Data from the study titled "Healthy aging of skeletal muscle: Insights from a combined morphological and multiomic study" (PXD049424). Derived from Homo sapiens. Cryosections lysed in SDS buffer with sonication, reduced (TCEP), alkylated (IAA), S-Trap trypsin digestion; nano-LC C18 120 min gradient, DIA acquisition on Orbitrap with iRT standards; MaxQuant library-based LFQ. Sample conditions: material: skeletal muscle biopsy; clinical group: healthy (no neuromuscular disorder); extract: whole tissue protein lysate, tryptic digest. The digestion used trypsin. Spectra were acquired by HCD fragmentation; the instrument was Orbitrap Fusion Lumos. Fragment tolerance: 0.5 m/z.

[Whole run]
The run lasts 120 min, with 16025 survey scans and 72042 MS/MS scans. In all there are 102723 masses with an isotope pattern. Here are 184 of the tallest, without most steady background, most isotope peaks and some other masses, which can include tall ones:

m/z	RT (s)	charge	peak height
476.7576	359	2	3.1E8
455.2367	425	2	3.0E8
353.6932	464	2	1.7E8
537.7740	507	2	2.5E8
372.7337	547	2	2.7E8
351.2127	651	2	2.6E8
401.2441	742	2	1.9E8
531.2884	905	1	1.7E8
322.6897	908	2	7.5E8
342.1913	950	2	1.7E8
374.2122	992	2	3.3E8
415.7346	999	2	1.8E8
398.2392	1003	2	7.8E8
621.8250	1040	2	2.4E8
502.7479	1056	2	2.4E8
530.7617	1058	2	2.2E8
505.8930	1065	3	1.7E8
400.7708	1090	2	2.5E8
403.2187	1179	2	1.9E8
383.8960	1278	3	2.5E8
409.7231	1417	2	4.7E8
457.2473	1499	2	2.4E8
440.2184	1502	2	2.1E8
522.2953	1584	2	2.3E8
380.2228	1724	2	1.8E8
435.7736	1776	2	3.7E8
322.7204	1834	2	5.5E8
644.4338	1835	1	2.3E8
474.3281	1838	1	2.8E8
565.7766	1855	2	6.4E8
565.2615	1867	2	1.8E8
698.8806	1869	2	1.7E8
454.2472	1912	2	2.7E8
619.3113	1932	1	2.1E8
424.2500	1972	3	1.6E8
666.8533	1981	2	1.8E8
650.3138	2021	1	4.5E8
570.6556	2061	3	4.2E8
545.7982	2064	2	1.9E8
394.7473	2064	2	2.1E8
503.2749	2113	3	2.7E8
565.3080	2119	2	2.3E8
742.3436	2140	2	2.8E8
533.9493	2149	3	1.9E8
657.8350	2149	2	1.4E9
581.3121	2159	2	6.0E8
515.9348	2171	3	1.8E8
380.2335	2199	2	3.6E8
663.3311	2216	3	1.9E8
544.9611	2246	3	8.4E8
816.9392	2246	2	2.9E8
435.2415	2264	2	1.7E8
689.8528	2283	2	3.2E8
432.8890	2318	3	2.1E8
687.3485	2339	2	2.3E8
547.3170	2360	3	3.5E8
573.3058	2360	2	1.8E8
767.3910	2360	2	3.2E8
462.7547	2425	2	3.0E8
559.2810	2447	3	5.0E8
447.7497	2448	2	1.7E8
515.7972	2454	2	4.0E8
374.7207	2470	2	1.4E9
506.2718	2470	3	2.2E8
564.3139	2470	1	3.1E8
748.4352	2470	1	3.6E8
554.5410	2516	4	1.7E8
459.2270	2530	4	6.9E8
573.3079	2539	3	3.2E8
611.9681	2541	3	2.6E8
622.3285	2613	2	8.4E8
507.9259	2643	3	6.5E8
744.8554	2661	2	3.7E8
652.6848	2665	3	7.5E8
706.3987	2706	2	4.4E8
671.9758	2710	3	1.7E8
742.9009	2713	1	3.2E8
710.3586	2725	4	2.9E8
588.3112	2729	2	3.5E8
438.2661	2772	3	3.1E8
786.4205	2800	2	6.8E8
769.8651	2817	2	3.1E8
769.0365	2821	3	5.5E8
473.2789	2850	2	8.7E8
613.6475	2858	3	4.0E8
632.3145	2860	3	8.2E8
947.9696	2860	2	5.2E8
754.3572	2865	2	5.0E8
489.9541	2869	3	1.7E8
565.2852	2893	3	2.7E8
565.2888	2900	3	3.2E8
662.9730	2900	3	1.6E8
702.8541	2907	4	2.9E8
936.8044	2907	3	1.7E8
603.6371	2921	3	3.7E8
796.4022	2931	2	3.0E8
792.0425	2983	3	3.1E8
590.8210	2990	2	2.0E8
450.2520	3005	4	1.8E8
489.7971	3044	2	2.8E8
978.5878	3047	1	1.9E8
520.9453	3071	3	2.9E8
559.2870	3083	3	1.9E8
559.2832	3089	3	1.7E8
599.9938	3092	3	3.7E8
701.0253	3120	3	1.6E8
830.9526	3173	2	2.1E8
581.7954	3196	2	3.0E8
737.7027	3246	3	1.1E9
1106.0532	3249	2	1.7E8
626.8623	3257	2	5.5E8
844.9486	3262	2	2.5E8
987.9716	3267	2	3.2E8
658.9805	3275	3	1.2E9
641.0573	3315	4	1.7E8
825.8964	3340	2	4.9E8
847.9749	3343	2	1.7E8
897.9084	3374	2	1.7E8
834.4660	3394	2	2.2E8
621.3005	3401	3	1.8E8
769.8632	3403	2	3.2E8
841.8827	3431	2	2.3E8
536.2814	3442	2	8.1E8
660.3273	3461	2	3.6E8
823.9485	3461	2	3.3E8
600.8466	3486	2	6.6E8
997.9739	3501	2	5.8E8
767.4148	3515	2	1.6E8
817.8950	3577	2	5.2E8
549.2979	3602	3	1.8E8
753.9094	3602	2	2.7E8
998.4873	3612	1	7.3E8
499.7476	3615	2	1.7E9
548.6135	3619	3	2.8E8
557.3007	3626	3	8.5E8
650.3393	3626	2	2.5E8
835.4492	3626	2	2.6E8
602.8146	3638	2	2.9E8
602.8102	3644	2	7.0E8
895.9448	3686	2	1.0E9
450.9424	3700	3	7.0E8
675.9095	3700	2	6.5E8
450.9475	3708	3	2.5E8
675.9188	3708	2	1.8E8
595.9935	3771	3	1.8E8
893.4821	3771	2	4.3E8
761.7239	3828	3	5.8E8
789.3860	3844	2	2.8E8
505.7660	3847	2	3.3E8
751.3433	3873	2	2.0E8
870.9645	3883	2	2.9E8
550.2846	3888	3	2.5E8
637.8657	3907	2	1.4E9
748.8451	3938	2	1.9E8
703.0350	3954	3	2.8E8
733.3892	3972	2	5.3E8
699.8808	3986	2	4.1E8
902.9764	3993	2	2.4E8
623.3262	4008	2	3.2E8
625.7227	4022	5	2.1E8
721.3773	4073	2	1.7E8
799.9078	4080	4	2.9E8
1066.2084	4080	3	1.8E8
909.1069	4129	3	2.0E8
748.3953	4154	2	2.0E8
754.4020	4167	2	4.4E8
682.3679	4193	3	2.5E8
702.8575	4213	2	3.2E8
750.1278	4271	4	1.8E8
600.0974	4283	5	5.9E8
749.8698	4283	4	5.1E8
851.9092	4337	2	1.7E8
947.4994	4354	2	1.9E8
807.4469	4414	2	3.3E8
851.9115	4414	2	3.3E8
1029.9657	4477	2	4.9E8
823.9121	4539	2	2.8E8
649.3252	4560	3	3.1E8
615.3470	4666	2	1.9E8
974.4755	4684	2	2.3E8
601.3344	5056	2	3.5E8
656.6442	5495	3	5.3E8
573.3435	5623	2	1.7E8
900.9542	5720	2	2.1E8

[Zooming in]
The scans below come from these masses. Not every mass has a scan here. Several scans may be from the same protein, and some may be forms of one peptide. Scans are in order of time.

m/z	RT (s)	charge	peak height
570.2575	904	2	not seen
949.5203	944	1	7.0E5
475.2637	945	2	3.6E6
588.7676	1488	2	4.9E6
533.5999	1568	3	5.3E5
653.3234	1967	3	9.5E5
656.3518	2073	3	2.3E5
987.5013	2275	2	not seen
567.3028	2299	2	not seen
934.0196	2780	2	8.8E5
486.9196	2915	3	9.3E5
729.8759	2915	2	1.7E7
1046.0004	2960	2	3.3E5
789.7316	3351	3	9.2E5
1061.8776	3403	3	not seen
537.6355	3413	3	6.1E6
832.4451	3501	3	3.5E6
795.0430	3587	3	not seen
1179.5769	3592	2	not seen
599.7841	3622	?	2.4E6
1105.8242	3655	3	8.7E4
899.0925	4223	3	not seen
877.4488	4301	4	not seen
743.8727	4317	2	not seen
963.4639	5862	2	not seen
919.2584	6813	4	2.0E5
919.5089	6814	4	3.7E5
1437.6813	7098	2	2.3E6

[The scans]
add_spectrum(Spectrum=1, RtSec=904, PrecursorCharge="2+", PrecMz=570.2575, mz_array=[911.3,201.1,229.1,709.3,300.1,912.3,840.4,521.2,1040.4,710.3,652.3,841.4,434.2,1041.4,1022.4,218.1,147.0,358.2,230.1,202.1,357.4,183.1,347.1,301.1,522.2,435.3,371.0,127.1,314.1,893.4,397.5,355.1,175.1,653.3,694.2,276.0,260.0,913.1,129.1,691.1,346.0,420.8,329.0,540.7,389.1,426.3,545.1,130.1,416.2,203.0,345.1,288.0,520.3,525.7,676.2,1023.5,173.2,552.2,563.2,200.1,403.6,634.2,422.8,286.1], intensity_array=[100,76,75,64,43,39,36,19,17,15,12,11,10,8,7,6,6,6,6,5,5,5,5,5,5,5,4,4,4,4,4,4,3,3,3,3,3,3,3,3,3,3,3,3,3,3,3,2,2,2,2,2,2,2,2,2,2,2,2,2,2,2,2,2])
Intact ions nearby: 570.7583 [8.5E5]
Assignment: VEAMGMSSEAK
Probability: 0.99
Peak assignments: y1 = 147.0, y2 = 218.1, y3 = 347.1, y4 = 434.2, y5 = 521.2, y6 = 652.3, y7 = 709.3, y8 = 840.4, y8++ = 420.8, y9 = 911.3, y10 = 1040.4, b2 = 229.1, b3 = 300.1, y1-H2O = 129.1, y2-H2O = 200.1, y4-H2O = 416.2, y6-H2O = 634.2, y9-H2O = 893.4, y10-H2O = 1022.4, a2 = 201.1, y5 isotope = 522.2, y6 isotope = 653.3, y7 isotope = 710.3, y8 isotope = 841.4, y9 isotope = 912.3, y10 isotope = 1041.4

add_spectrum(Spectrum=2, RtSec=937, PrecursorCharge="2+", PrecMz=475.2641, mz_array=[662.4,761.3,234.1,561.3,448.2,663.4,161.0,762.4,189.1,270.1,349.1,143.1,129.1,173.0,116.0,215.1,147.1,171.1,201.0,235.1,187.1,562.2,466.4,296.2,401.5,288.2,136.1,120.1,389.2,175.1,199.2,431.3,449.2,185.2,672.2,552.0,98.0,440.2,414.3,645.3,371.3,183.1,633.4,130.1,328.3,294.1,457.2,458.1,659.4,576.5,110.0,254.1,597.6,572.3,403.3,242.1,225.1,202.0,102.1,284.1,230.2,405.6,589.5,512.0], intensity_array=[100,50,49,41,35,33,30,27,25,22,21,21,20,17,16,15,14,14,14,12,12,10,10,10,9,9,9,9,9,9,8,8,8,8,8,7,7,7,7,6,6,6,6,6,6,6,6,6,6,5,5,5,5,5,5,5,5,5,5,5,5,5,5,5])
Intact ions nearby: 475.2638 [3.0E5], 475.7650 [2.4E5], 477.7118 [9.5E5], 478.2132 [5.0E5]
Assignment: STVTIVDSK
Probability: 0.99
Peak assignments: y1 = 147.1, y2 = 234.1, y3 = 349.1, y4 = 448.2, y5 = 561.3, y6 = 662.4, y7 = 761.3, b2 = 189.1, b3 = 288.2, b4 = 389.2, y1-H2O = 129.1, y6-NH3 = 645.3, b2-H2O = 171.1, b3-H2O = 270.1, b4-H2O = 371.3, a2 = 161.0, precursor-H2O++ = 466.4, y4 isotope = 449.2, y5 isotope = 562.2, y6 isotope = 663.4, y7 isotope = 762.4

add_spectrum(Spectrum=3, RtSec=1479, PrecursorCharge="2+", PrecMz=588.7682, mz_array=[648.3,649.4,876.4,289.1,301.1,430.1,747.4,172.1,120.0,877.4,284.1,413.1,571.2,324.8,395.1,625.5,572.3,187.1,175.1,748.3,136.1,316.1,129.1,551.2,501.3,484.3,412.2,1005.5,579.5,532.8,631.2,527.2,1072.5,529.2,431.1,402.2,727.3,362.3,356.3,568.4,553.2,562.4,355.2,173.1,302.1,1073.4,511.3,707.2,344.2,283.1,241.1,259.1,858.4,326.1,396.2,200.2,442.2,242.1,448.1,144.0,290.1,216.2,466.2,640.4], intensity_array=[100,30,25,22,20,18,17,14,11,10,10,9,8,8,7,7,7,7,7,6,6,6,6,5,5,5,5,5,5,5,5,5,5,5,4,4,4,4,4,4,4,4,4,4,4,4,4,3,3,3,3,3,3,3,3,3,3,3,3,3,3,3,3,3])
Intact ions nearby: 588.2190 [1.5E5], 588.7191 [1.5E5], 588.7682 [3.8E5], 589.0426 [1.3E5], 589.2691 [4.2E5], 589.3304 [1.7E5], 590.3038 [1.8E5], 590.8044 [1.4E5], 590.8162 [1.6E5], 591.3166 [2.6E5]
Assignment: NGEEVPFDNR
Probability: 0.99
Peak assignments: y1 = 175.1, y2 = 289.1, y4 = 551.2, y5 = 648.3, y6 = 747.4, y7 = 876.4, y8 = 1005.5, b2 = 172.1, b3 = 301.1, b4 = 430.1, b5 = 529.2, y5-NH3 = 631.2, y7-H2O = 858.4, b3-H2O = 283.1, b3-NH3 = 284.1, b4-H2O = 412.2, b4-NH3 = 413.1, b5-H2O = 511.3, a2 = 144.0, a4 = 402.2, imm(F) = 120.0, b4 isotope = 431.1, y5 isotope = 649.4, y6 isotope = 748.3, y7 isotope = 877.4

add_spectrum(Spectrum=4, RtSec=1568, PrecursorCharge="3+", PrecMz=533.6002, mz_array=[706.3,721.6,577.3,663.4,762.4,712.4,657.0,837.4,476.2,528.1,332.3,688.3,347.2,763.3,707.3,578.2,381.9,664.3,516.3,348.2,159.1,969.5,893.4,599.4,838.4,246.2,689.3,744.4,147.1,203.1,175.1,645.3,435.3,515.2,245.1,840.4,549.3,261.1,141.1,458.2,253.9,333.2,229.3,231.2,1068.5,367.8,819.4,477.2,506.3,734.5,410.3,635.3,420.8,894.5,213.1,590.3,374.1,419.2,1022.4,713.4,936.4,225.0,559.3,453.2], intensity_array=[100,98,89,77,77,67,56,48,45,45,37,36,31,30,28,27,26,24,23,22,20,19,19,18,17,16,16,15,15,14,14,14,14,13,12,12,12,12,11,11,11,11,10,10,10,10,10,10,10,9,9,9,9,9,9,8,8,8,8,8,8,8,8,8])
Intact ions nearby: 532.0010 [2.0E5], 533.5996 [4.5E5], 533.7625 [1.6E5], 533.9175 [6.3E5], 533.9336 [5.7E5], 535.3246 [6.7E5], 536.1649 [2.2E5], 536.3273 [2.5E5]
Assignment: PLHSVEVMETETAR
Probability: 0.99
Peak assignments: y1 = 175.1, y2 = 246.2, y3 = 347.2, y4 = 476.2, y5 = 577.3, y6 = 706.3, y7 = 837.4, y7++ = 419.2, y8 = 936.4, b4 = 435.3, b6 = 663.4, b6++ = 332.3, b7 = 762.4, b7++ = 381.9, b8 = 893.4, b9 = 1022.4, y4-H2O = 458.2, y5-H2O = 559.3, y6-H2O = 688.3, y7-H2O = 819.4, y7-H2O++ = 410.3, b5-H2O = 516.3, b6-H2O = 645.3, b7-H2O = 744.4, a5 = 506.3, a6 = 635.3, y4 isotope = 477.2, y5 isotope = 578.2, b6 isotope = 664.3, y6 isotope = 707.3, b7 isotope = 763.3, y7 isotope = 838.4, b8 isotope = 894.5

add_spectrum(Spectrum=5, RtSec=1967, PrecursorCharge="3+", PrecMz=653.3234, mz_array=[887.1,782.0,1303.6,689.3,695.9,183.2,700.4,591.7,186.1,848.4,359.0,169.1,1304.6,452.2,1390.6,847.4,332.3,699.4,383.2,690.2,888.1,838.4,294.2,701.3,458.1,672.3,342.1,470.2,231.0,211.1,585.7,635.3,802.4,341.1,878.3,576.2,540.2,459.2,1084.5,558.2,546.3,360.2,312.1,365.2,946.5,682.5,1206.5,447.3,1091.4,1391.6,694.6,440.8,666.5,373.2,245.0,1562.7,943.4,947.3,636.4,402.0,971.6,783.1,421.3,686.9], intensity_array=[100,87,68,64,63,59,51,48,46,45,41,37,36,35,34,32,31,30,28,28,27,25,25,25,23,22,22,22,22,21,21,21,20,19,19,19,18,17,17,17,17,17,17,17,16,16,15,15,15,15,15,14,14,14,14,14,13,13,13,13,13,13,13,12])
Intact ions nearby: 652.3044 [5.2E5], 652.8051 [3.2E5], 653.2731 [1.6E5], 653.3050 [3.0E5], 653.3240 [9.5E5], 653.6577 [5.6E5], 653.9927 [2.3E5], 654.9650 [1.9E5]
Assignment: GQPLTASPDC(+57.02)EIIEDGKK
Probability: 0.99
Peak assignments: y3 = 332.3, y4 = 447.3, y5 = 576.2, y6 = 689.3, y7 = 802.4, y7++ = 402.0, y9 = 1091.4, y9++ = 546.3, y10 = 1206.5, y11 = 1303.6, y12 = 1390.6, y12++ = 695.9, y14 = 1562.7, y14++ = 782.0, y15++ = 838.4, y16++ = 887.1, y16+++ = 591.7, b2 = 186.1, b12++ = 635.3, y5-H2O = 558.2, y6-NH3 = 672.3, y12-H2O++ = 686.9, y6 isotope = 690.2, y11 isotope = 1304.6, y12 isotope = 1391.6

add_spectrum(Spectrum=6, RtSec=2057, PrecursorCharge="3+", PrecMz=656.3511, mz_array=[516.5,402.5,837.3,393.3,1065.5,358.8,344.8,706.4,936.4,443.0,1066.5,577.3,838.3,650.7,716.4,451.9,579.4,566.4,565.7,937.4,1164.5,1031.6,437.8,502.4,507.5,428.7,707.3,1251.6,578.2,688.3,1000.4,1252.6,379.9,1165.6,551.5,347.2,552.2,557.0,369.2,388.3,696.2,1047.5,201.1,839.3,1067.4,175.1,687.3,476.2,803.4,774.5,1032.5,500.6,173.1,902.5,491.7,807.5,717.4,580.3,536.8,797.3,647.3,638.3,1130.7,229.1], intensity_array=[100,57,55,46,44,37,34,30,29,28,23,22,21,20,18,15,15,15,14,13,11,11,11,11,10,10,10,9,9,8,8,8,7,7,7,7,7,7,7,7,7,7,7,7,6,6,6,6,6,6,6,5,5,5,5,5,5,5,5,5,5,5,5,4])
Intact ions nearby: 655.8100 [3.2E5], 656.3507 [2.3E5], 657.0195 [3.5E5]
Relative to scan 4, this peptide measures about 368.25 Da heavier. Recurring here: scan 4's y1, y3, y4, y5, y6, y7 and y8. Shifted by that mass, divided by the ion's charge: scan 4's b4 to 803.4 (b7 here), b6 to 1031.6 (b9 here), b6++ to 516.5 (b9++ here), b7 to 1130.7 (b10 here), b7++ to 565.7 (b10++ here).
Assignment: LVRPLHSVEVMETETAR
Probability: 0.99
Peak assignments: y1 = 175.1, y3 = 347.2, y4 = 476.2, y5 = 577.3, y6 = 706.4, y7 = 837.3, y8 = 936.4, y9 = 1065.5, y10 = 1164.5, y11 = 1251.6, b3 = 369.2, b5 = 579.4, b6 = 716.4, b6++ = 358.8, b7 = 803.4, b7++ = 402.5, b8 = 902.5, b8++ = 451.9, b9 = 1031.6, b9++ = 516.5, b9+++ = 344.8, b10 = 1130.7, b10++ = 565.7, y2-NH3 = 229.1, y6-H2O = 688.3, y9-H2O = 1047.5, b8-H2O++ = 443.0, b9-H2O++ = 507.5, b10-H2O++ = 557.0, precursor-H2O+++ = 650.7, y5 isotope = 578.2, b5 isotope = 580.3, y6 isotope = 707.3, b6 isotope = 717.4, y7 isotope = 838.3, y8 isotope = 937.4, b9 isotope = 1032.5, y9 isotope = 1066.5, y10 isotope = 1165.6, y11 isotope = 1252.6

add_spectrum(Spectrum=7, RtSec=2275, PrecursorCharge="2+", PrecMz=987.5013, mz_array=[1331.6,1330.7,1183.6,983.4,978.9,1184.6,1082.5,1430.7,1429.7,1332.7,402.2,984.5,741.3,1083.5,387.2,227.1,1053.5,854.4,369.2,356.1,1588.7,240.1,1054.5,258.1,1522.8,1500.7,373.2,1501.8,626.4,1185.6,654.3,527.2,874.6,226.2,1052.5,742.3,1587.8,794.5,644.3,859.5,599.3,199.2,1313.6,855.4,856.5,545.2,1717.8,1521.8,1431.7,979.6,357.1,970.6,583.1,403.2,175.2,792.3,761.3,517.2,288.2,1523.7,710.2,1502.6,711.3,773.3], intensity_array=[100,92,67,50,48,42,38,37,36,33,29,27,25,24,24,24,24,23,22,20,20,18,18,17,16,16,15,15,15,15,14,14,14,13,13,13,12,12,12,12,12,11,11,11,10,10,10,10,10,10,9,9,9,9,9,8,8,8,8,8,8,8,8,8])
Assignment: EKESAVFTVELSHDNIR
Probability: 0.99
Peak assignments: y1 = 175.2, y2 = 288.2, y3 = 402.2, y4 = 517.2, y5 = 654.3, y6 = 741.3, y7 = 854.4, y8 = 983.4, y9 = 1082.5, y10 = 1183.6, y11 = 1330.7, y12 = 1429.7, y13 = 1500.7, y14 = 1587.8, y14++ = 794.5, b2 = 258.1, b3 = 387.2, b5 = 545.2, b6 = 644.3, y11-NH3 = 1313.6, b2-H2O = 240.1, b3-H2O = 369.2, b5-H2O = 527.2, b6-H2O = 626.4, b7-H2O = 773.3, precursor-H2O++ = 978.9, y3 isotope = 403.2, y6 isotope = 742.3, y7 isotope = 855.4, y8 isotope = 984.5, y9 isotope = 1083.5, y10 isotope = 1184.6, y12 isotope = 1430.7, y13 isotope = 1501.8

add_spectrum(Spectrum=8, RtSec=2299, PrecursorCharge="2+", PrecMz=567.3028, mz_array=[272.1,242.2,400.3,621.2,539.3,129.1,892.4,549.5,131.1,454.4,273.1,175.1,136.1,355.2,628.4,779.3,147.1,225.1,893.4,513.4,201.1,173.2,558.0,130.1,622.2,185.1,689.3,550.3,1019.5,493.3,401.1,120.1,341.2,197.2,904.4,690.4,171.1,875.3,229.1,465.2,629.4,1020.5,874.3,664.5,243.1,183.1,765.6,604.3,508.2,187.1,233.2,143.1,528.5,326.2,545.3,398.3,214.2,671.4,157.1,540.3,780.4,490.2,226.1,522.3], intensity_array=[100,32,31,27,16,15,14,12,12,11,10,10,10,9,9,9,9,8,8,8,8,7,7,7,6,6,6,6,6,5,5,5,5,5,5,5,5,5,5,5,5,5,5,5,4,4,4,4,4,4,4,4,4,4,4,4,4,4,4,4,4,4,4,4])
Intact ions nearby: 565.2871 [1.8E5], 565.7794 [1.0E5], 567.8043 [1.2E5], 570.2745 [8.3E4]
Assignment: LQIC(+47.98)DIKPR
Probability: 0.90
Peak assignments: y1 = 175.1, y2 = 272.1, y3 = 400.3, y4 = 513.4, y5 = 628.4, y6 = 779.3, y7 = 892.4, b2 = 242.2, b3 = 355.2, b5 = 621.2, y1-H2O = 157.1, y7-NH3 = 875.3, b2-NH3 = 225.1, b5-NH3 = 604.3, a2 = 214.2, y3 isotope = 401.1, b5 isotope = 622.2, y5 isotope = 629.4, y6 isotope = 780.4, y7 isotope = 893.4

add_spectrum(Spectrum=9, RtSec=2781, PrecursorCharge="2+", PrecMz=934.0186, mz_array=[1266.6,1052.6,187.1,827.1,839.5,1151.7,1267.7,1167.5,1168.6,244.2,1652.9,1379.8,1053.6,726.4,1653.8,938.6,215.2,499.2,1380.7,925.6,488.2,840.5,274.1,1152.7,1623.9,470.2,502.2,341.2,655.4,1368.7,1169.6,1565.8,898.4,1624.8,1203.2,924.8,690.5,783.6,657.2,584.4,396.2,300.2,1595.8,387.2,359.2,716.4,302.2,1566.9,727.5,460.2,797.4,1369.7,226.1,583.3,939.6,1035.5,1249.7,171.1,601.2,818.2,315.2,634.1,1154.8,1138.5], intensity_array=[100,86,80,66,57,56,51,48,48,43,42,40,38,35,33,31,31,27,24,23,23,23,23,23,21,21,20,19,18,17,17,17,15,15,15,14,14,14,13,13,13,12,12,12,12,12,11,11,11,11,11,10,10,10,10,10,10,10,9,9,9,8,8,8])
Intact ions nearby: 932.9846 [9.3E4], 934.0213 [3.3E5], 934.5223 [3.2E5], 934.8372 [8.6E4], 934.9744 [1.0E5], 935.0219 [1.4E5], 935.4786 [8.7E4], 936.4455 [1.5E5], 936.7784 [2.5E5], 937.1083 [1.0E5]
Assignment: TISGEIDVNVIARPSAPK
Probability: 0.99
Peak assignments: y2 = 244.2, y3 = 315.2, y5 = 499.2, y6 = 655.4, y7 = 726.4, y8 = 839.5, y9 = 938.6, y10 = 1052.6, y11 = 1151.7, y12 = 1266.6, y12++ = 634.1, y13 = 1379.8, y13++ = 690.5, y15 = 1565.8, y15++ = 783.6, y16 = 1652.9, y16++ = 827.1, b2 = 215.2, b3 = 302.2, b4 = 359.2, b5 = 488.2, b6 = 601.2, b7 = 716.4, b13 = 1368.7, b16 = 1623.9, y2-H2O = 226.1, y10-NH3 = 1035.5, y12-NH3 = 1249.7, b4-H2O = 341.2, b5-H2O = 470.2, b6-H2O = 583.3, b8-H2O = 797.4, a2 = 187.1, a3 = 274.1, a5 = 460.2, precursor-H2O++ = 924.8, y7 isotope = 727.5, y8 isotope = 840.5, y9 isotope = 939.6, y10 isotope = 1053.6, y11 isotope = 1152.7, y12 isotope = 1267.7, b13 isotope = 1369.7, y13 isotope = 1380.7, y15 isotope = 1566.9, b16 isotope = 1624.8, y16 isotope = 1653.8

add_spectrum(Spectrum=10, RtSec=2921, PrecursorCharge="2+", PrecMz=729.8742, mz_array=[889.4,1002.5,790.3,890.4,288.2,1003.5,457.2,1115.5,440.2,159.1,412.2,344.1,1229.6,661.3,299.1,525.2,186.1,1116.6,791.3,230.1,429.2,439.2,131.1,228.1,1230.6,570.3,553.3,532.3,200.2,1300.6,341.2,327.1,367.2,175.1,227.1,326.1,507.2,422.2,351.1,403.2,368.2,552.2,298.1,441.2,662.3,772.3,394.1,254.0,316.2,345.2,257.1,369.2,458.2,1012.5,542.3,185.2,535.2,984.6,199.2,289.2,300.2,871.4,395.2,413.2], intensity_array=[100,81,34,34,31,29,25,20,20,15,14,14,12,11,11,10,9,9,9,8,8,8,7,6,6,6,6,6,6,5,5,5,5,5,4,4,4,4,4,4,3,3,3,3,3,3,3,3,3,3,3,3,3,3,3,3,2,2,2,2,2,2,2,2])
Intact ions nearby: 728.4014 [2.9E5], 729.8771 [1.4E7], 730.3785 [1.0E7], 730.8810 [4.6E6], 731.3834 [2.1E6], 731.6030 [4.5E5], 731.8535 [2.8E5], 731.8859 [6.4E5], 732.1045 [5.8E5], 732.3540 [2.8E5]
Assignment: SAANLIVEEEDLR
Probability: 0.99
Peak assignments: y1 = 175.1, y2 = 288.2, y3 = 403.2, y4 = 532.3, y5 = 661.3, y6 = 790.3, y7 = 889.4, y8 = 1002.5, y9 = 1115.5, y10 = 1229.6, y11 = 1300.6, b2 = 159.1, b3 = 230.1, b4 = 344.1, b5 = 457.2, b6 = 570.3, y6-H2O = 772.3, y7-H2O = 871.4, b4-H2O = 326.1, b4-NH3 = 327.1, b5-H2O = 439.2, b5-NH3 = 440.2, b6-H2O = 552.2, b6-NH3 = 553.3, a2 = 131.1, a4 = 316.2, a5 = 429.2, a6 = 542.3, b5-NH3 isotope = 441.2, b5 isotope = 458.2, y5 isotope = 662.3, y6 isotope = 791.3, y7 isotope = 890.4, y8 isotope = 1003.5, y9 isotope = 1116.6, y10 isotope = 1230.6

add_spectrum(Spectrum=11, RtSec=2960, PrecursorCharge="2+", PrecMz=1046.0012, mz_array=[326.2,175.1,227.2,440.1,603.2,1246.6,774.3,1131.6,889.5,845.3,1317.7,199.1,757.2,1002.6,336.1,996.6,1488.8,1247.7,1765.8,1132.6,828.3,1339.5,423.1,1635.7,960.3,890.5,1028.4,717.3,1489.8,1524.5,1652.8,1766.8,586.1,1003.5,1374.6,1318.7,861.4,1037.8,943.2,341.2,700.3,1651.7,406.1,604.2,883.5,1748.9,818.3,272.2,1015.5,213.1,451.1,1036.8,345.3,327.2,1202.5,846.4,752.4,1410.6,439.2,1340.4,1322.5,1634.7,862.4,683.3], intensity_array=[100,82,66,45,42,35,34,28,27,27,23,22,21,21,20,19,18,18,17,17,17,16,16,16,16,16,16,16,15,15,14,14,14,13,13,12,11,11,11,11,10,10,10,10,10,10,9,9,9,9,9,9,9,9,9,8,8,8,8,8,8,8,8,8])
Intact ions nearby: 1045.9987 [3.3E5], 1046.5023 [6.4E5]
Assignment: ILVIQNAHLEDAGNYNC(+47.98)R
Probability: 0.80
Peak assignments: y1 = 175.1, y3 = 440.1, y4 = 603.2, y5 = 717.3, y6 = 774.3, y7 = 845.3, y8 = 960.3, y10 = 1202.5, y11 = 1339.5, y12 = 1410.6, y13 = 1524.5, y14 = 1652.8, b2 = 227.2, b4 = 439.2, b7 = 752.4, b8 = 889.5, b9 = 1002.6, b10 = 1131.6, b11 = 1246.6, b12 = 1317.7, b13 = 1374.6, b14 = 1488.8, b15 = 1651.7, y3-NH3 = 423.1, y4-NH3 = 586.1, y5-NH3 = 700.3, y6-NH3 = 757.2, y7-NH3 = 828.3, y8-NH3 = 943.2, y11-NH3 = 1322.5, y14-NH3 = 1635.7, b16-NH3 = 1748.9, a2 = 199.1, a8 = 861.4, b3 or y2 = 326.2, y15++ or b16++ = 883.5, b15-NH3 or y14-H2O = 1634.7, y15 or b16 = 1765.8, precursor-H2O++ = 1036.8, y4 isotope = 604.2, y7 isotope = 846.4, b8 isotope = 890.5, b9 isotope = 1003.5, b10 isotope = 1132.6, b11 isotope = 1247.7, b12 isotope = 1318.7, y11 isotope = 1340.4, b14 isotope = 1489.8

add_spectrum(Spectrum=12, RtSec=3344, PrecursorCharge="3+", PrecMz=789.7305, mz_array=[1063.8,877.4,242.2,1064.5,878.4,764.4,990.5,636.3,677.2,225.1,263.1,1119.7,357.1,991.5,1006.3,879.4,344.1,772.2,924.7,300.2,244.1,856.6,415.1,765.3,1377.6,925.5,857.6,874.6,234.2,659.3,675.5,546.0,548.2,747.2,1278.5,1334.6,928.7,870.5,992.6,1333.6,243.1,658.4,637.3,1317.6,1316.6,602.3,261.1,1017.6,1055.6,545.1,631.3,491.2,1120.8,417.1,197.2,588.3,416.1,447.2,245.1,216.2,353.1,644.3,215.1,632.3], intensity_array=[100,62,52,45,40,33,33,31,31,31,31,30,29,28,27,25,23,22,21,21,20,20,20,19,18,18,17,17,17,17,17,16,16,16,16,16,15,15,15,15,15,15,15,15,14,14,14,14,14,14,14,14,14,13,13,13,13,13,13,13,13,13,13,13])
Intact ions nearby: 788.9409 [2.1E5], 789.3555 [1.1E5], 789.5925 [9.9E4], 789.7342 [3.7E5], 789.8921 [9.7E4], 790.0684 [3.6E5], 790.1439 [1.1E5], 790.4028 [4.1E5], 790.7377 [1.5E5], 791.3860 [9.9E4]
Assignment: LQDYTGVEKDEVILQC(+57.02)EISK
Probability: 0.99
Peak assignments: y2 = 234.2, y5 = 636.3, y6 = 764.4, y7 = 877.4, y8 = 990.5, y11 = 1333.6, y16++ = 924.7, y17++ = 1006.3, y18++ = 1063.8, b2 = 242.2, b3 = 357.1, b11 = 1278.5, b12 = 1377.6, y2-H2O = 216.2, y11-NH3 = 1316.6, b2-NH3 = 225.1, y5 isotope = 637.3, y6 isotope = 765.3, y7 isotope = 878.4, y11-NH3 isotope = 1317.6, y11 isotope = 1334.6

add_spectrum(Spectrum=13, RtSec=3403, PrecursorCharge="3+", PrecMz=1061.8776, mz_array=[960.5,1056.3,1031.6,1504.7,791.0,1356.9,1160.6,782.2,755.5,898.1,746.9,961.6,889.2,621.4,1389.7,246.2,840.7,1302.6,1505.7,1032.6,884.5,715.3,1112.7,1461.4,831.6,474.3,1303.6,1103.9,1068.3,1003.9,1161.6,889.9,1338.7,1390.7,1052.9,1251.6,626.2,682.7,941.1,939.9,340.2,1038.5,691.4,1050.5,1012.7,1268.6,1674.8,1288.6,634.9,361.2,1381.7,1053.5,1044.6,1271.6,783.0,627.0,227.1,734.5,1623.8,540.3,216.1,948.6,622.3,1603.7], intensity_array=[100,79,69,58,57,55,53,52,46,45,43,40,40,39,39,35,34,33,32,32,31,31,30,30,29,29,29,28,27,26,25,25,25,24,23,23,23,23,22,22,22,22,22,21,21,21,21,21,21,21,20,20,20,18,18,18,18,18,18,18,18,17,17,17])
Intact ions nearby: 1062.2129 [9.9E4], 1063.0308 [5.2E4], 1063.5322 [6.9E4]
Assignment: QGASKPSRPTEEIQAVDTQEAPEIFLDVK
Probability: 0.99
Peak assignments: y2 = 246.2, y3 = 361.2, y4 = 474.3, y5 = 621.4, y6 = 734.5, y8 = 960.5, y9 = 1031.6, y10 = 1160.6, y11 = 1288.6, y12 = 1389.7, y13 = 1504.7, y14 = 1603.7, y15 = 1674.8, y24++ = 1356.9, b12 = 1268.6, b12++ = 634.9, b13 = 1381.7, b13++ = 691.4, b14++ = 755.5, b15++ = 791.0, b16++ = 840.7, b17++ = 898.1, b18++ = 948.6, b19++ = 1012.7, b21++ = 1112.7, y11-NH3 = 1271.6, b12-NH3 = 1251.6, b16-H2O++ = 831.6, b17-H2O++ = 889.2, b18-NH3++ or b18-H2O++ = 939.9, precursor-H2O+++ = 1056.3, y5 isotope = 622.3, y8 isotope = 961.6, y9 isotope = 1032.6, y10 isotope = 1161.6, y12 isotope = 1390.7, y13 isotope = 1505.7

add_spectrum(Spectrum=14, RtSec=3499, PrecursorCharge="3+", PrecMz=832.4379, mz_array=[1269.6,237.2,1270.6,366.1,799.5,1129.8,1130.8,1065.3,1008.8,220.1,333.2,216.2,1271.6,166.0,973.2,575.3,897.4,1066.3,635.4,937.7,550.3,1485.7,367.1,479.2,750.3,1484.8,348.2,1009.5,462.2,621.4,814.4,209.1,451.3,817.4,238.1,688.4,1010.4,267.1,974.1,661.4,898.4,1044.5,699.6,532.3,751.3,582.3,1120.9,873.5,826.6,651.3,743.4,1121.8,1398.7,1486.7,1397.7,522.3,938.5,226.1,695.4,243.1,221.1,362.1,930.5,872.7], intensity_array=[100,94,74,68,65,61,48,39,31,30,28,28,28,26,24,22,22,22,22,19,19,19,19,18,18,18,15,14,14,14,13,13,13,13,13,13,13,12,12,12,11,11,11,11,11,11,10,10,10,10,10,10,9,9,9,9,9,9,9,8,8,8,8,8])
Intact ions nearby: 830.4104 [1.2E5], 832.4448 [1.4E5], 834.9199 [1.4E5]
Assignment: VHELAAEFISKPQ(+0.98)NLEILEGEK
Probability: 0.60
Other candidates: VHELAAEFISKPQNLEILEGEK at M+1 (confidence 0.25); VHELAAEFISKPQN(+0.98)LEILEGEK (confidence 0.10)
Peak assignments (best match): y3 = 333.2, y4 = 462.2, y5 = 575.3, y6 = 688.4, y7 = 817.4, y8 = 930.5, y9 = 1044.5, y12 = 1398.7, y13 = 1485.7, y13++ = 743.4, y15++ = 873.5, y19++ = 1065.3, y20++ = 1129.8, b2 = 237.2, b3 = 366.1, b4 = 479.2, b5 = 550.3, b6 = 621.4, b7 = 750.3, b8 = 897.4, b3-H2O = 348.2, b5-H2O = 532.3, a2 = 209.1, a4 = 451.3, a5 = 522.3, y18++ or b18-H2O++ = 1008.8, precursor-H2O+++ = 826.6, b3 isotope = 367.1, b7 isotope = 751.3, b8 isotope = 898.4, y13 isotope = 1486.7

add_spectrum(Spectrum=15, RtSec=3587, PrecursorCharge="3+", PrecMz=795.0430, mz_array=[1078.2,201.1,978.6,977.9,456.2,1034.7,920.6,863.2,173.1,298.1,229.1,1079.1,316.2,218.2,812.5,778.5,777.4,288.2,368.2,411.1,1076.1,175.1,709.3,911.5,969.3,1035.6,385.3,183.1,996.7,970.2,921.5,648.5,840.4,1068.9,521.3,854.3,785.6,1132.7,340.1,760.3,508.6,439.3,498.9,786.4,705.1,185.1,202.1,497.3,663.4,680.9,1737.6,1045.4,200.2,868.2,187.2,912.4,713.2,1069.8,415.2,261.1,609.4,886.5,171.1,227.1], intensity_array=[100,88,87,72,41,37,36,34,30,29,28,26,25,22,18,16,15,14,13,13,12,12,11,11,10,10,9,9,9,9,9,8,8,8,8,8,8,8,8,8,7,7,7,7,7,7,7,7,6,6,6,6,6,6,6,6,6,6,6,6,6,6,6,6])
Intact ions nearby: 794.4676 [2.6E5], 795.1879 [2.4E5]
Against scan 1, the neutral mass is about 1243.61 Da heavier. Recurring here: scan 1's y2, y5, y7, y8 and y9.
Assignment: DLSIDDTSQIRVEAMGMSSEAK
Probability: 0.99
Peak assignments: y2 = 218.2, y5 = 521.3, y5++ = 261.1, y7 = 709.3, y8 = 840.4, y9 = 911.5, y9++ = 456.2, y12++ = 648.5, y13++ = 705.1, y15++ = 812.5, y16++ = 863.2, y17++ = 920.6, y18++ = 977.9, y19++ = 1034.7, y20++ = 1078.2, b2 = 229.1, b3 = 316.2, b7 = 760.3, y2-H2O = 200.2, b3-H2O = 298.1, b4-H2O = 411.1, b12-H2O++ = 663.4, a2 = 201.1, a3 = 288.2, y18-H2O++ or y18-NH3++ = 969.3, y9 isotope = 912.4

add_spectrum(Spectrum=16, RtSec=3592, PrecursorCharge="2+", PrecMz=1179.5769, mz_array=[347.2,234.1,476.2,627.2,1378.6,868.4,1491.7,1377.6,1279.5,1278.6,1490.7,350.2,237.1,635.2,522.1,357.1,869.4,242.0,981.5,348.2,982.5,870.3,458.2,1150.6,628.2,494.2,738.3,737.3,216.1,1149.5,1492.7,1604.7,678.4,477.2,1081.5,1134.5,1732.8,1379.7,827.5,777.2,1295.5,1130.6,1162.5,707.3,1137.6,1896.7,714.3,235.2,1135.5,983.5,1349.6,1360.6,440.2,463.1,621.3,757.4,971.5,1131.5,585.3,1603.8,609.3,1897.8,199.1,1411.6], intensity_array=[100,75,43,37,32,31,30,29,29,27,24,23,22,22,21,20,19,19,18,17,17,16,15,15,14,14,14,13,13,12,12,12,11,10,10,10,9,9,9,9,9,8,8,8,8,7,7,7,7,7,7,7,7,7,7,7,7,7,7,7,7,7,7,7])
Relative to scan 12, this peptide measures about 9.03 Da lighter. Recurring here: that scan's b2, b3, b11, b12 and y2. Shifted by that mass: scan 12's y5 to 627.2, y7 to 868.4, y8 to 981.5.
Assignment: LQDYTGVEKDEVILQC(+47.98)EISK
Probability: 0.90
Peak assignments: y2 = 234.1, y3 = 347.2, y4 = 476.2, y5 = 627.2, y7 = 868.4, y8 = 981.5, b2 = 242.0, b3 = 357.1, b5 = 621.3, b6 = 678.4, b7 = 777.2, b10 = 1149.5, b11 = 1278.6, b12 = 1377.6, b13 = 1490.7, b14 = 1603.8, y2-H2O = 216.1, y4-H2O = 458.2, y5-H2O = 609.3, y6-H2O = 737.3, y6-NH3 = 738.3, b12-NH3 = 1360.6, a12 = 1349.6, y4 isotope = 477.2, y5 isotope = 628.2, y7 isotope = 869.4

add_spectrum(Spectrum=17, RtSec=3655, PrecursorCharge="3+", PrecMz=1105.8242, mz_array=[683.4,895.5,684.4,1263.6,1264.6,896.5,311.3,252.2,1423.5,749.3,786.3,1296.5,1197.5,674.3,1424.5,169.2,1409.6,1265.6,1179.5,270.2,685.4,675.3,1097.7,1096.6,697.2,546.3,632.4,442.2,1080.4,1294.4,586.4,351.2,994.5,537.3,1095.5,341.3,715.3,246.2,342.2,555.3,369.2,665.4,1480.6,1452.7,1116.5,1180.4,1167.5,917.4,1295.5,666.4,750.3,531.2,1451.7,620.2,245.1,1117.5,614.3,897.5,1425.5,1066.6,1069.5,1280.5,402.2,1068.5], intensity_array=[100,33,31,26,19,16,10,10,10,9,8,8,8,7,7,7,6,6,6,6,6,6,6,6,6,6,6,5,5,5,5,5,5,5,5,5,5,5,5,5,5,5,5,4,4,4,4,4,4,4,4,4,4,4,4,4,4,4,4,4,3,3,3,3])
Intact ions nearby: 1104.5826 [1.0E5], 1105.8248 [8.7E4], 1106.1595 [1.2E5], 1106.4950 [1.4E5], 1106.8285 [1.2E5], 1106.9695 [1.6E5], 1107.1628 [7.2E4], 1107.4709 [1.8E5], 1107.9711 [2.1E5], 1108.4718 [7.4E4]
Assignment: C(+305.07)GPGEPAYVDEPVNMSTPATVPDPPENVK
Probability: 0.85
Peak assignments: y2 = 246.2, y4++ = 245.1, y5 = 586.4, y6 = 683.4, y8 = 895.5, y9 = 994.5, y10 = 1095.5, y12 = 1263.6, y12++ = 632.4, y14 = 1451.7, b4 = 620.2, b5 = 749.3, b7 = 917.4, b8 = 1080.4, b9 = 1179.5, b10 = 1294.4, b11 = 1423.5, y6-H2O = 665.4, b18-H2O++ = 1066.6, y6 isotope = 684.4, b5 isotope = 750.3, y8 isotope = 896.5, b9 isotope = 1180.4, y12 isotope = 1264.6, b10 isotope = 1295.5, b11 isotope = 1424.5

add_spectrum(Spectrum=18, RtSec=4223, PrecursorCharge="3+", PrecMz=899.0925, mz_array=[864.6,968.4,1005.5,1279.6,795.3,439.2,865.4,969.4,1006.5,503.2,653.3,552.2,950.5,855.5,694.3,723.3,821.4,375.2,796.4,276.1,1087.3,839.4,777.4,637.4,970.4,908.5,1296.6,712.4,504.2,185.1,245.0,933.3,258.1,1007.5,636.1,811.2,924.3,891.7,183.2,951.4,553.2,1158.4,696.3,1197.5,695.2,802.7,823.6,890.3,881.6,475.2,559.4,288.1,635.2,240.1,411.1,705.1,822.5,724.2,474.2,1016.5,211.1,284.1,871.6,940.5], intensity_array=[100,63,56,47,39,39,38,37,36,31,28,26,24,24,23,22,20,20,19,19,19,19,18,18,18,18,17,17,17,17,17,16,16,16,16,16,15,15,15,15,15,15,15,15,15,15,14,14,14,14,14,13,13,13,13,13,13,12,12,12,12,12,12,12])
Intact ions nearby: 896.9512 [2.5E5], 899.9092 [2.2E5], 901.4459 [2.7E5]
Assignment: DSVHLTWEPPD(-18.01)DDGGSPLTGYVVEK
Probability: 0.25
Other candidates: DSVHLTWEPPDD(-18.01)DGGSPLTGYVVEK (confidence 0.25); DSVHLTWEPPDDD(-18.01)GGSPLTGYVVEK (confidence 0.25); DSVHLTWEPPDDDGGS(-18.01)PLTGYVVEK (confidence 0.15)
Peak assignments (best match): y2 = 276.1, y3 = 375.2, y4 = 474.2, y5 = 637.4, y6 = 694.3, y7 = 795.3, y8 = 908.5, y9 = 1005.5, y9++ = 503.2, y17++ = 864.6, y22++ = 1197.5, b4 = 439.2, b5 = 552.2, b6 = 653.3, b7 = 839.4, b8 = 968.4, b15++ = 802.7, y2-H2O = 258.1, y7-H2O = 777.4, b2-H2O = 185.1, b3-H2O = 284.1, b6-H2O = 635.2, b7-H2O = 821.4, a8 = 940.5, y7 isotope = 796.4, b7-H2O isotope = 822.5, b8 isotope = 969.4, y9 isotope = 1006.5

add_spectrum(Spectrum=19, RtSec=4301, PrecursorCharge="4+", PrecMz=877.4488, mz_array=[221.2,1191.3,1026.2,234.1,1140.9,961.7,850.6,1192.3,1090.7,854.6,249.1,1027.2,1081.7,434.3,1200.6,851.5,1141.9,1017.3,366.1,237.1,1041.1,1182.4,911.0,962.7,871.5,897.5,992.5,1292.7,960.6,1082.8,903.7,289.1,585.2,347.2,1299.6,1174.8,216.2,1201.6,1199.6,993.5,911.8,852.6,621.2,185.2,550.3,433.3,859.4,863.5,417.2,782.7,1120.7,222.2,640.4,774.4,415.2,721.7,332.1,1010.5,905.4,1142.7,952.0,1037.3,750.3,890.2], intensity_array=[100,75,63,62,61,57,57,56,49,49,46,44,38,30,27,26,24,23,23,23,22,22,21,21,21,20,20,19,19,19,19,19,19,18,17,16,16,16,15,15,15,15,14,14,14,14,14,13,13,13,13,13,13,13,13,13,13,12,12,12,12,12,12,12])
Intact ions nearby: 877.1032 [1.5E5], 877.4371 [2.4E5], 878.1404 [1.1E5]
Assignment: VHELAAEFISKPQNLEILEGEKAEFVC(+47.98)SISK
Probability: 0.85
Peak assignments: y2 = 234.1, y3 = 347.2, y4 = 434.3, y5 = 585.2, y15++ = 850.6, b2 = 237.1, b3 = 366.1, b5 = 550.3, b6 = 621.2, b7 = 750.3, b8 = 897.5, b9 = 1010.5, b18++ = 1017.3, b19++ = 1081.7, b19+++ = 721.7, b21++ = 1174.8, y2-H2O = 216.2, y4-NH3 = 417.2, b9-H2O = 992.5, b17++ or y8 = 960.6, b9-H2O isotope = 993.5

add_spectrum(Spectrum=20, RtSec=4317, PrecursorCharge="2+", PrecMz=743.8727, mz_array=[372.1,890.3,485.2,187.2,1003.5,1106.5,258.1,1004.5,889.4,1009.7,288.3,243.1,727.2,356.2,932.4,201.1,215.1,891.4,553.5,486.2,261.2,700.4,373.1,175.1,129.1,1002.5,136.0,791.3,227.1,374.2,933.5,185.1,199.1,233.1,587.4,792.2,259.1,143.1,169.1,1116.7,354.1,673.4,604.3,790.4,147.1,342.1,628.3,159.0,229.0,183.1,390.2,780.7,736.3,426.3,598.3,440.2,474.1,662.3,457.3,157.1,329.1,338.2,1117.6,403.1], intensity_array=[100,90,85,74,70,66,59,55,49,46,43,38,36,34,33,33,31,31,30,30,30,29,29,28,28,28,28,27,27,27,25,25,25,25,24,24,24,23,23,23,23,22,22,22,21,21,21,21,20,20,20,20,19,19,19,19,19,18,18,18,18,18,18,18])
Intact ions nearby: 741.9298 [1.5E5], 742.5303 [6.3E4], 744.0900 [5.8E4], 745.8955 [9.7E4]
Relative to scan 10, the neutral mass is about 28.00 Da heavier. Shared peaks include that scan's y1, y2, y3, y6, y7 and y8. Moved by the same mass: scan 10's b2 to 187.2, b3 to 258.1, b4 to 372.1, b5 to 485.2, b6 to 598.3.
Assignment: (+27.99)-SAANLIVEEEDLR
Probability: 0.85
Peak assignments: y1 = 175.1, y2 = 288.3, y3 = 403.1, y6 = 790.4, y7 = 889.4, y8 = 1002.5, b2 = 187.2, b3 = 258.1, b4 = 372.1, b5 = 485.2, b6 = 598.3, y1-H2O = 157.1, b2-H2O = 169.1, b4-H2O = 354.1, a2 = 159.0, b4 isotope = 373.1, b5 isotope = 486.2

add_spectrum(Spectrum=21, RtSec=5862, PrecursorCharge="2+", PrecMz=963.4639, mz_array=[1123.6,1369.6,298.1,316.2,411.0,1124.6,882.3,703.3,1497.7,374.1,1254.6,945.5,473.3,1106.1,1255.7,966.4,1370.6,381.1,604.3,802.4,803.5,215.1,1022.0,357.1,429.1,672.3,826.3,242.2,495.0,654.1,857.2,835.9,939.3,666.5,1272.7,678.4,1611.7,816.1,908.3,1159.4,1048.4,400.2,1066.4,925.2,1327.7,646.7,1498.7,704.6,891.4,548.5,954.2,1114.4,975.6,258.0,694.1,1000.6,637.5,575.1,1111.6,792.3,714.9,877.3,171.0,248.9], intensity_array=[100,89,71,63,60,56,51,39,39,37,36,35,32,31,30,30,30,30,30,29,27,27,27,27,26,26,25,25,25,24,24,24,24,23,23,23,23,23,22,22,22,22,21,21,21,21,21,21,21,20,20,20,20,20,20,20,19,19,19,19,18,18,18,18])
Assignment: (+27.99)-DATLQDMGTYVVMVGAAR
Probability: 0.85
Peak assignments: y4 = 374.1, y5 = 473.3, y6 = 604.3, y7 = 703.3, y8 = 802.4, y10 = 1066.4, y11 = 1123.6, y12 = 1254.6, y13 = 1369.6, y14 = 1497.7, b2 = 215.1, b3 = 316.2, b4 = 429.1, b6 = 672.3, y4-NH3 = 357.1, b3-H2O = 298.1, b4-H2O = 411.0, b6-H2O = 654.1, y11 isotope = 1124.6, y12 isotope = 1255.7, y13 isotope = 1370.6, y14 isotope = 1498.7

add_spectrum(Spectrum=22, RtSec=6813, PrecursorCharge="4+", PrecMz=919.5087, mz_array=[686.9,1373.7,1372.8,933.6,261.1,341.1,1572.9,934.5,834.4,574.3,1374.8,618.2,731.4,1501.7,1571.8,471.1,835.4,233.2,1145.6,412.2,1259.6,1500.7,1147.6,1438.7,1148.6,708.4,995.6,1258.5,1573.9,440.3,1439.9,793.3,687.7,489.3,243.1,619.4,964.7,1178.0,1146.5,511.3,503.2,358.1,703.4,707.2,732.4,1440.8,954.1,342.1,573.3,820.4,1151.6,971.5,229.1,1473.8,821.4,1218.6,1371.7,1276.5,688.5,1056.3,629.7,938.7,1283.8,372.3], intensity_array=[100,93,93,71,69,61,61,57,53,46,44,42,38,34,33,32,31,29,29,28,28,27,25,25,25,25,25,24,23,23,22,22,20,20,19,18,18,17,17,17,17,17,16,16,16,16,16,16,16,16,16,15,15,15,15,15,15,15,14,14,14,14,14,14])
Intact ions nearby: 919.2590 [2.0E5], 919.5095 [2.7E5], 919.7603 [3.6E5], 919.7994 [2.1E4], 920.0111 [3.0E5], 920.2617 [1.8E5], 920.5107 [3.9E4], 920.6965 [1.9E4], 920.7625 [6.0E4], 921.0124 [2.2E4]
Assignment: LFVEEIPVEIIRPPQDILEAPGADVVFLAELNK at M+1
Probability: 0.80
Peak assignments: y4 = 503.2, y5 = 574.3, y7 = 834.4, y8 = 933.6, y10 = 1147.6, y11 = 1218.6, y13 = 1372.8, y13++ = 686.9, y15 = 1572.9, b4 = 489.3, b5 = 618.2, b6 = 731.4, b12 = 1438.7, b16++ = 938.7, b25++ = 1371.7, y12-NH3 = 1258.5, b4-H2O = 471.1, a2 = 233.2, a6 = 703.4, b2-H2O or y2-H2O = 243.1, y2 or b2 = 261.1, b20++ or b10-H2O = 1151.6, b6 isotope = 732.4, y7 isotope = 835.4, b12 isotope = 1439.9, y15 isotope = 1573.9

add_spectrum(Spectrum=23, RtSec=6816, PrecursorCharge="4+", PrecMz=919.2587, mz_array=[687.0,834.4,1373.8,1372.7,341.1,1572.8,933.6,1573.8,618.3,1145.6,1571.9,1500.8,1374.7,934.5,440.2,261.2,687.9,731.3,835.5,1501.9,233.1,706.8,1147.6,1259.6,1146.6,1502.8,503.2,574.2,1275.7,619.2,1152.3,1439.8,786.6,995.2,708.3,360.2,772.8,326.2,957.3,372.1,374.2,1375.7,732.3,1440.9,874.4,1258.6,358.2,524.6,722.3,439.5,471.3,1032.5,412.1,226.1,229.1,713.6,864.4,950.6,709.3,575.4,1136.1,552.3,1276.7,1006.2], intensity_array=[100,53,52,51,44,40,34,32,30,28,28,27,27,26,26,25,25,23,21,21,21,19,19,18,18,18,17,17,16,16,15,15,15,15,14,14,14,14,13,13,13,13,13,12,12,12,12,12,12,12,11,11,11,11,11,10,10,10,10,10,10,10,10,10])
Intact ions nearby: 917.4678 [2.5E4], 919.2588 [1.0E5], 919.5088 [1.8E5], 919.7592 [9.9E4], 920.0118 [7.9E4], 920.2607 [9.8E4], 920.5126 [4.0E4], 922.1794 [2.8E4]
Assignment: LFVEEIPVEIIRPPQDILEAPGADVVFLAELNK
Probability: 0.99
Peak assignments: y3 = 374.2, y4 = 503.2, y7 = 834.4, y8 = 933.6, y9 = 1032.5, y10 = 1147.6, y12 = 1275.7, y13 = 1372.7, y13++ = 687.0, y15 = 1572.8, y25++ = 1373.8, b3 = 360.2, b5 = 618.3, b6 = 731.3, b17++ = 995.2, y12-NH3 = 1258.6, b4-H2O = 471.3, a2 = 233.1, y2 or b2 = 261.2, y5 or y10++ = 574.2, b6 isotope = 732.3, y7 isotope = 835.5, y12 isotope = 1276.7, y15 isotope = 1573.8

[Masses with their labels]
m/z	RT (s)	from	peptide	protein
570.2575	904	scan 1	VEAMGMSSEAK	TTN
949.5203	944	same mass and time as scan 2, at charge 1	STVTIVDSK	TTN
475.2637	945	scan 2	STVTIVDSK	TTN
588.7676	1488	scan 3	NGEEVPFDNR	TTN
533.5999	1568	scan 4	PLHSVEVMETETAR	TTN
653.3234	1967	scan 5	GQPLTASPDC(+57.02)EIIEDGKK	TTN
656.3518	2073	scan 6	LVRPLHSVEVMETETAR	TTN
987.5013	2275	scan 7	EKESAVFTVELSHDNIR	TTN
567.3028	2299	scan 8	LQIC(+47.98)DIKPR	TTN
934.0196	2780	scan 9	TISGEIDVNVIARPSAPK	TTN
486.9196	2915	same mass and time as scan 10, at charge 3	SAANLIVEEEDLR	TTN
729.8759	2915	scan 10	SAANLIVEEEDLR	TTN
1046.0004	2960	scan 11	ILVIQNAHLEDAGNYNC(+47.98)R (uncertain)	TTN, if the peptide is right
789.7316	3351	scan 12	LQDYTGVEKDEVILQC(+57.02)EISK	TTN
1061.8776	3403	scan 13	QGASKPSRPTEEIQAVDTQEAPEIFLDVK	TTN
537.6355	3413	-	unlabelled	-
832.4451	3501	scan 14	VHELAAEFISKPQ(+0.98)NLEILEGEK (modification uncertain)	TTN
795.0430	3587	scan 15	DLSIDDTSQIRVEAMGMSSEAK	TTN
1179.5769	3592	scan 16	LQDYTGVEKDEVILQC(+47.98)EISK	TTN
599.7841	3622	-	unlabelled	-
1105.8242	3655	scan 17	C(+305.07)GPGEPAYVDEPVNMSTPATVPDPPENVK	TTN
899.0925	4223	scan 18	DSVHLTWEPPD(-18.01)DDGGSPLTGYVVEK (site uncertain)	TTN
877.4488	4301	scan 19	VHELAAEFISKPQNLEILEGEKAEFVC(+47.98)SISK	TTN
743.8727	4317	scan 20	(+27.99)-SAANLIVEEEDLR	TTN
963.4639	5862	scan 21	(+27.99)-DATLQDMGTYVVMVGAAR	TTN
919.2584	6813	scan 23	LFVEEIPVEIIRPPQDILEAPGADVVFLAELNK	TTN
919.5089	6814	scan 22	LFVEEIPVEIIRPPQDILEAPGADVVFLAELNK at M+1 (uncertain)	TTN, if the peptide is right
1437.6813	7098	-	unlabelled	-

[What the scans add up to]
- Scans 1, 2, 3, 4, 5, 6, 7, 8, 9, 10, 12, 13, 14, 15, 16, 17, 18, 19, 20, 21 and 23: 19 peptides of Titin (TTN, Q8WZ42). These scans cover residues 12714-12731, 12869-12885, 12916-12937, 12951-12970, 13036-13052, 13474-13504, 13539-13556, 13650-13662, 13696-13705, 13832-13864, 13895-13903, 14402-14419, 14429-14453, 14494-14522, 14594-14622 and 14673-14681 of its 34350 residues. Scans 11 and 22 may belong here too.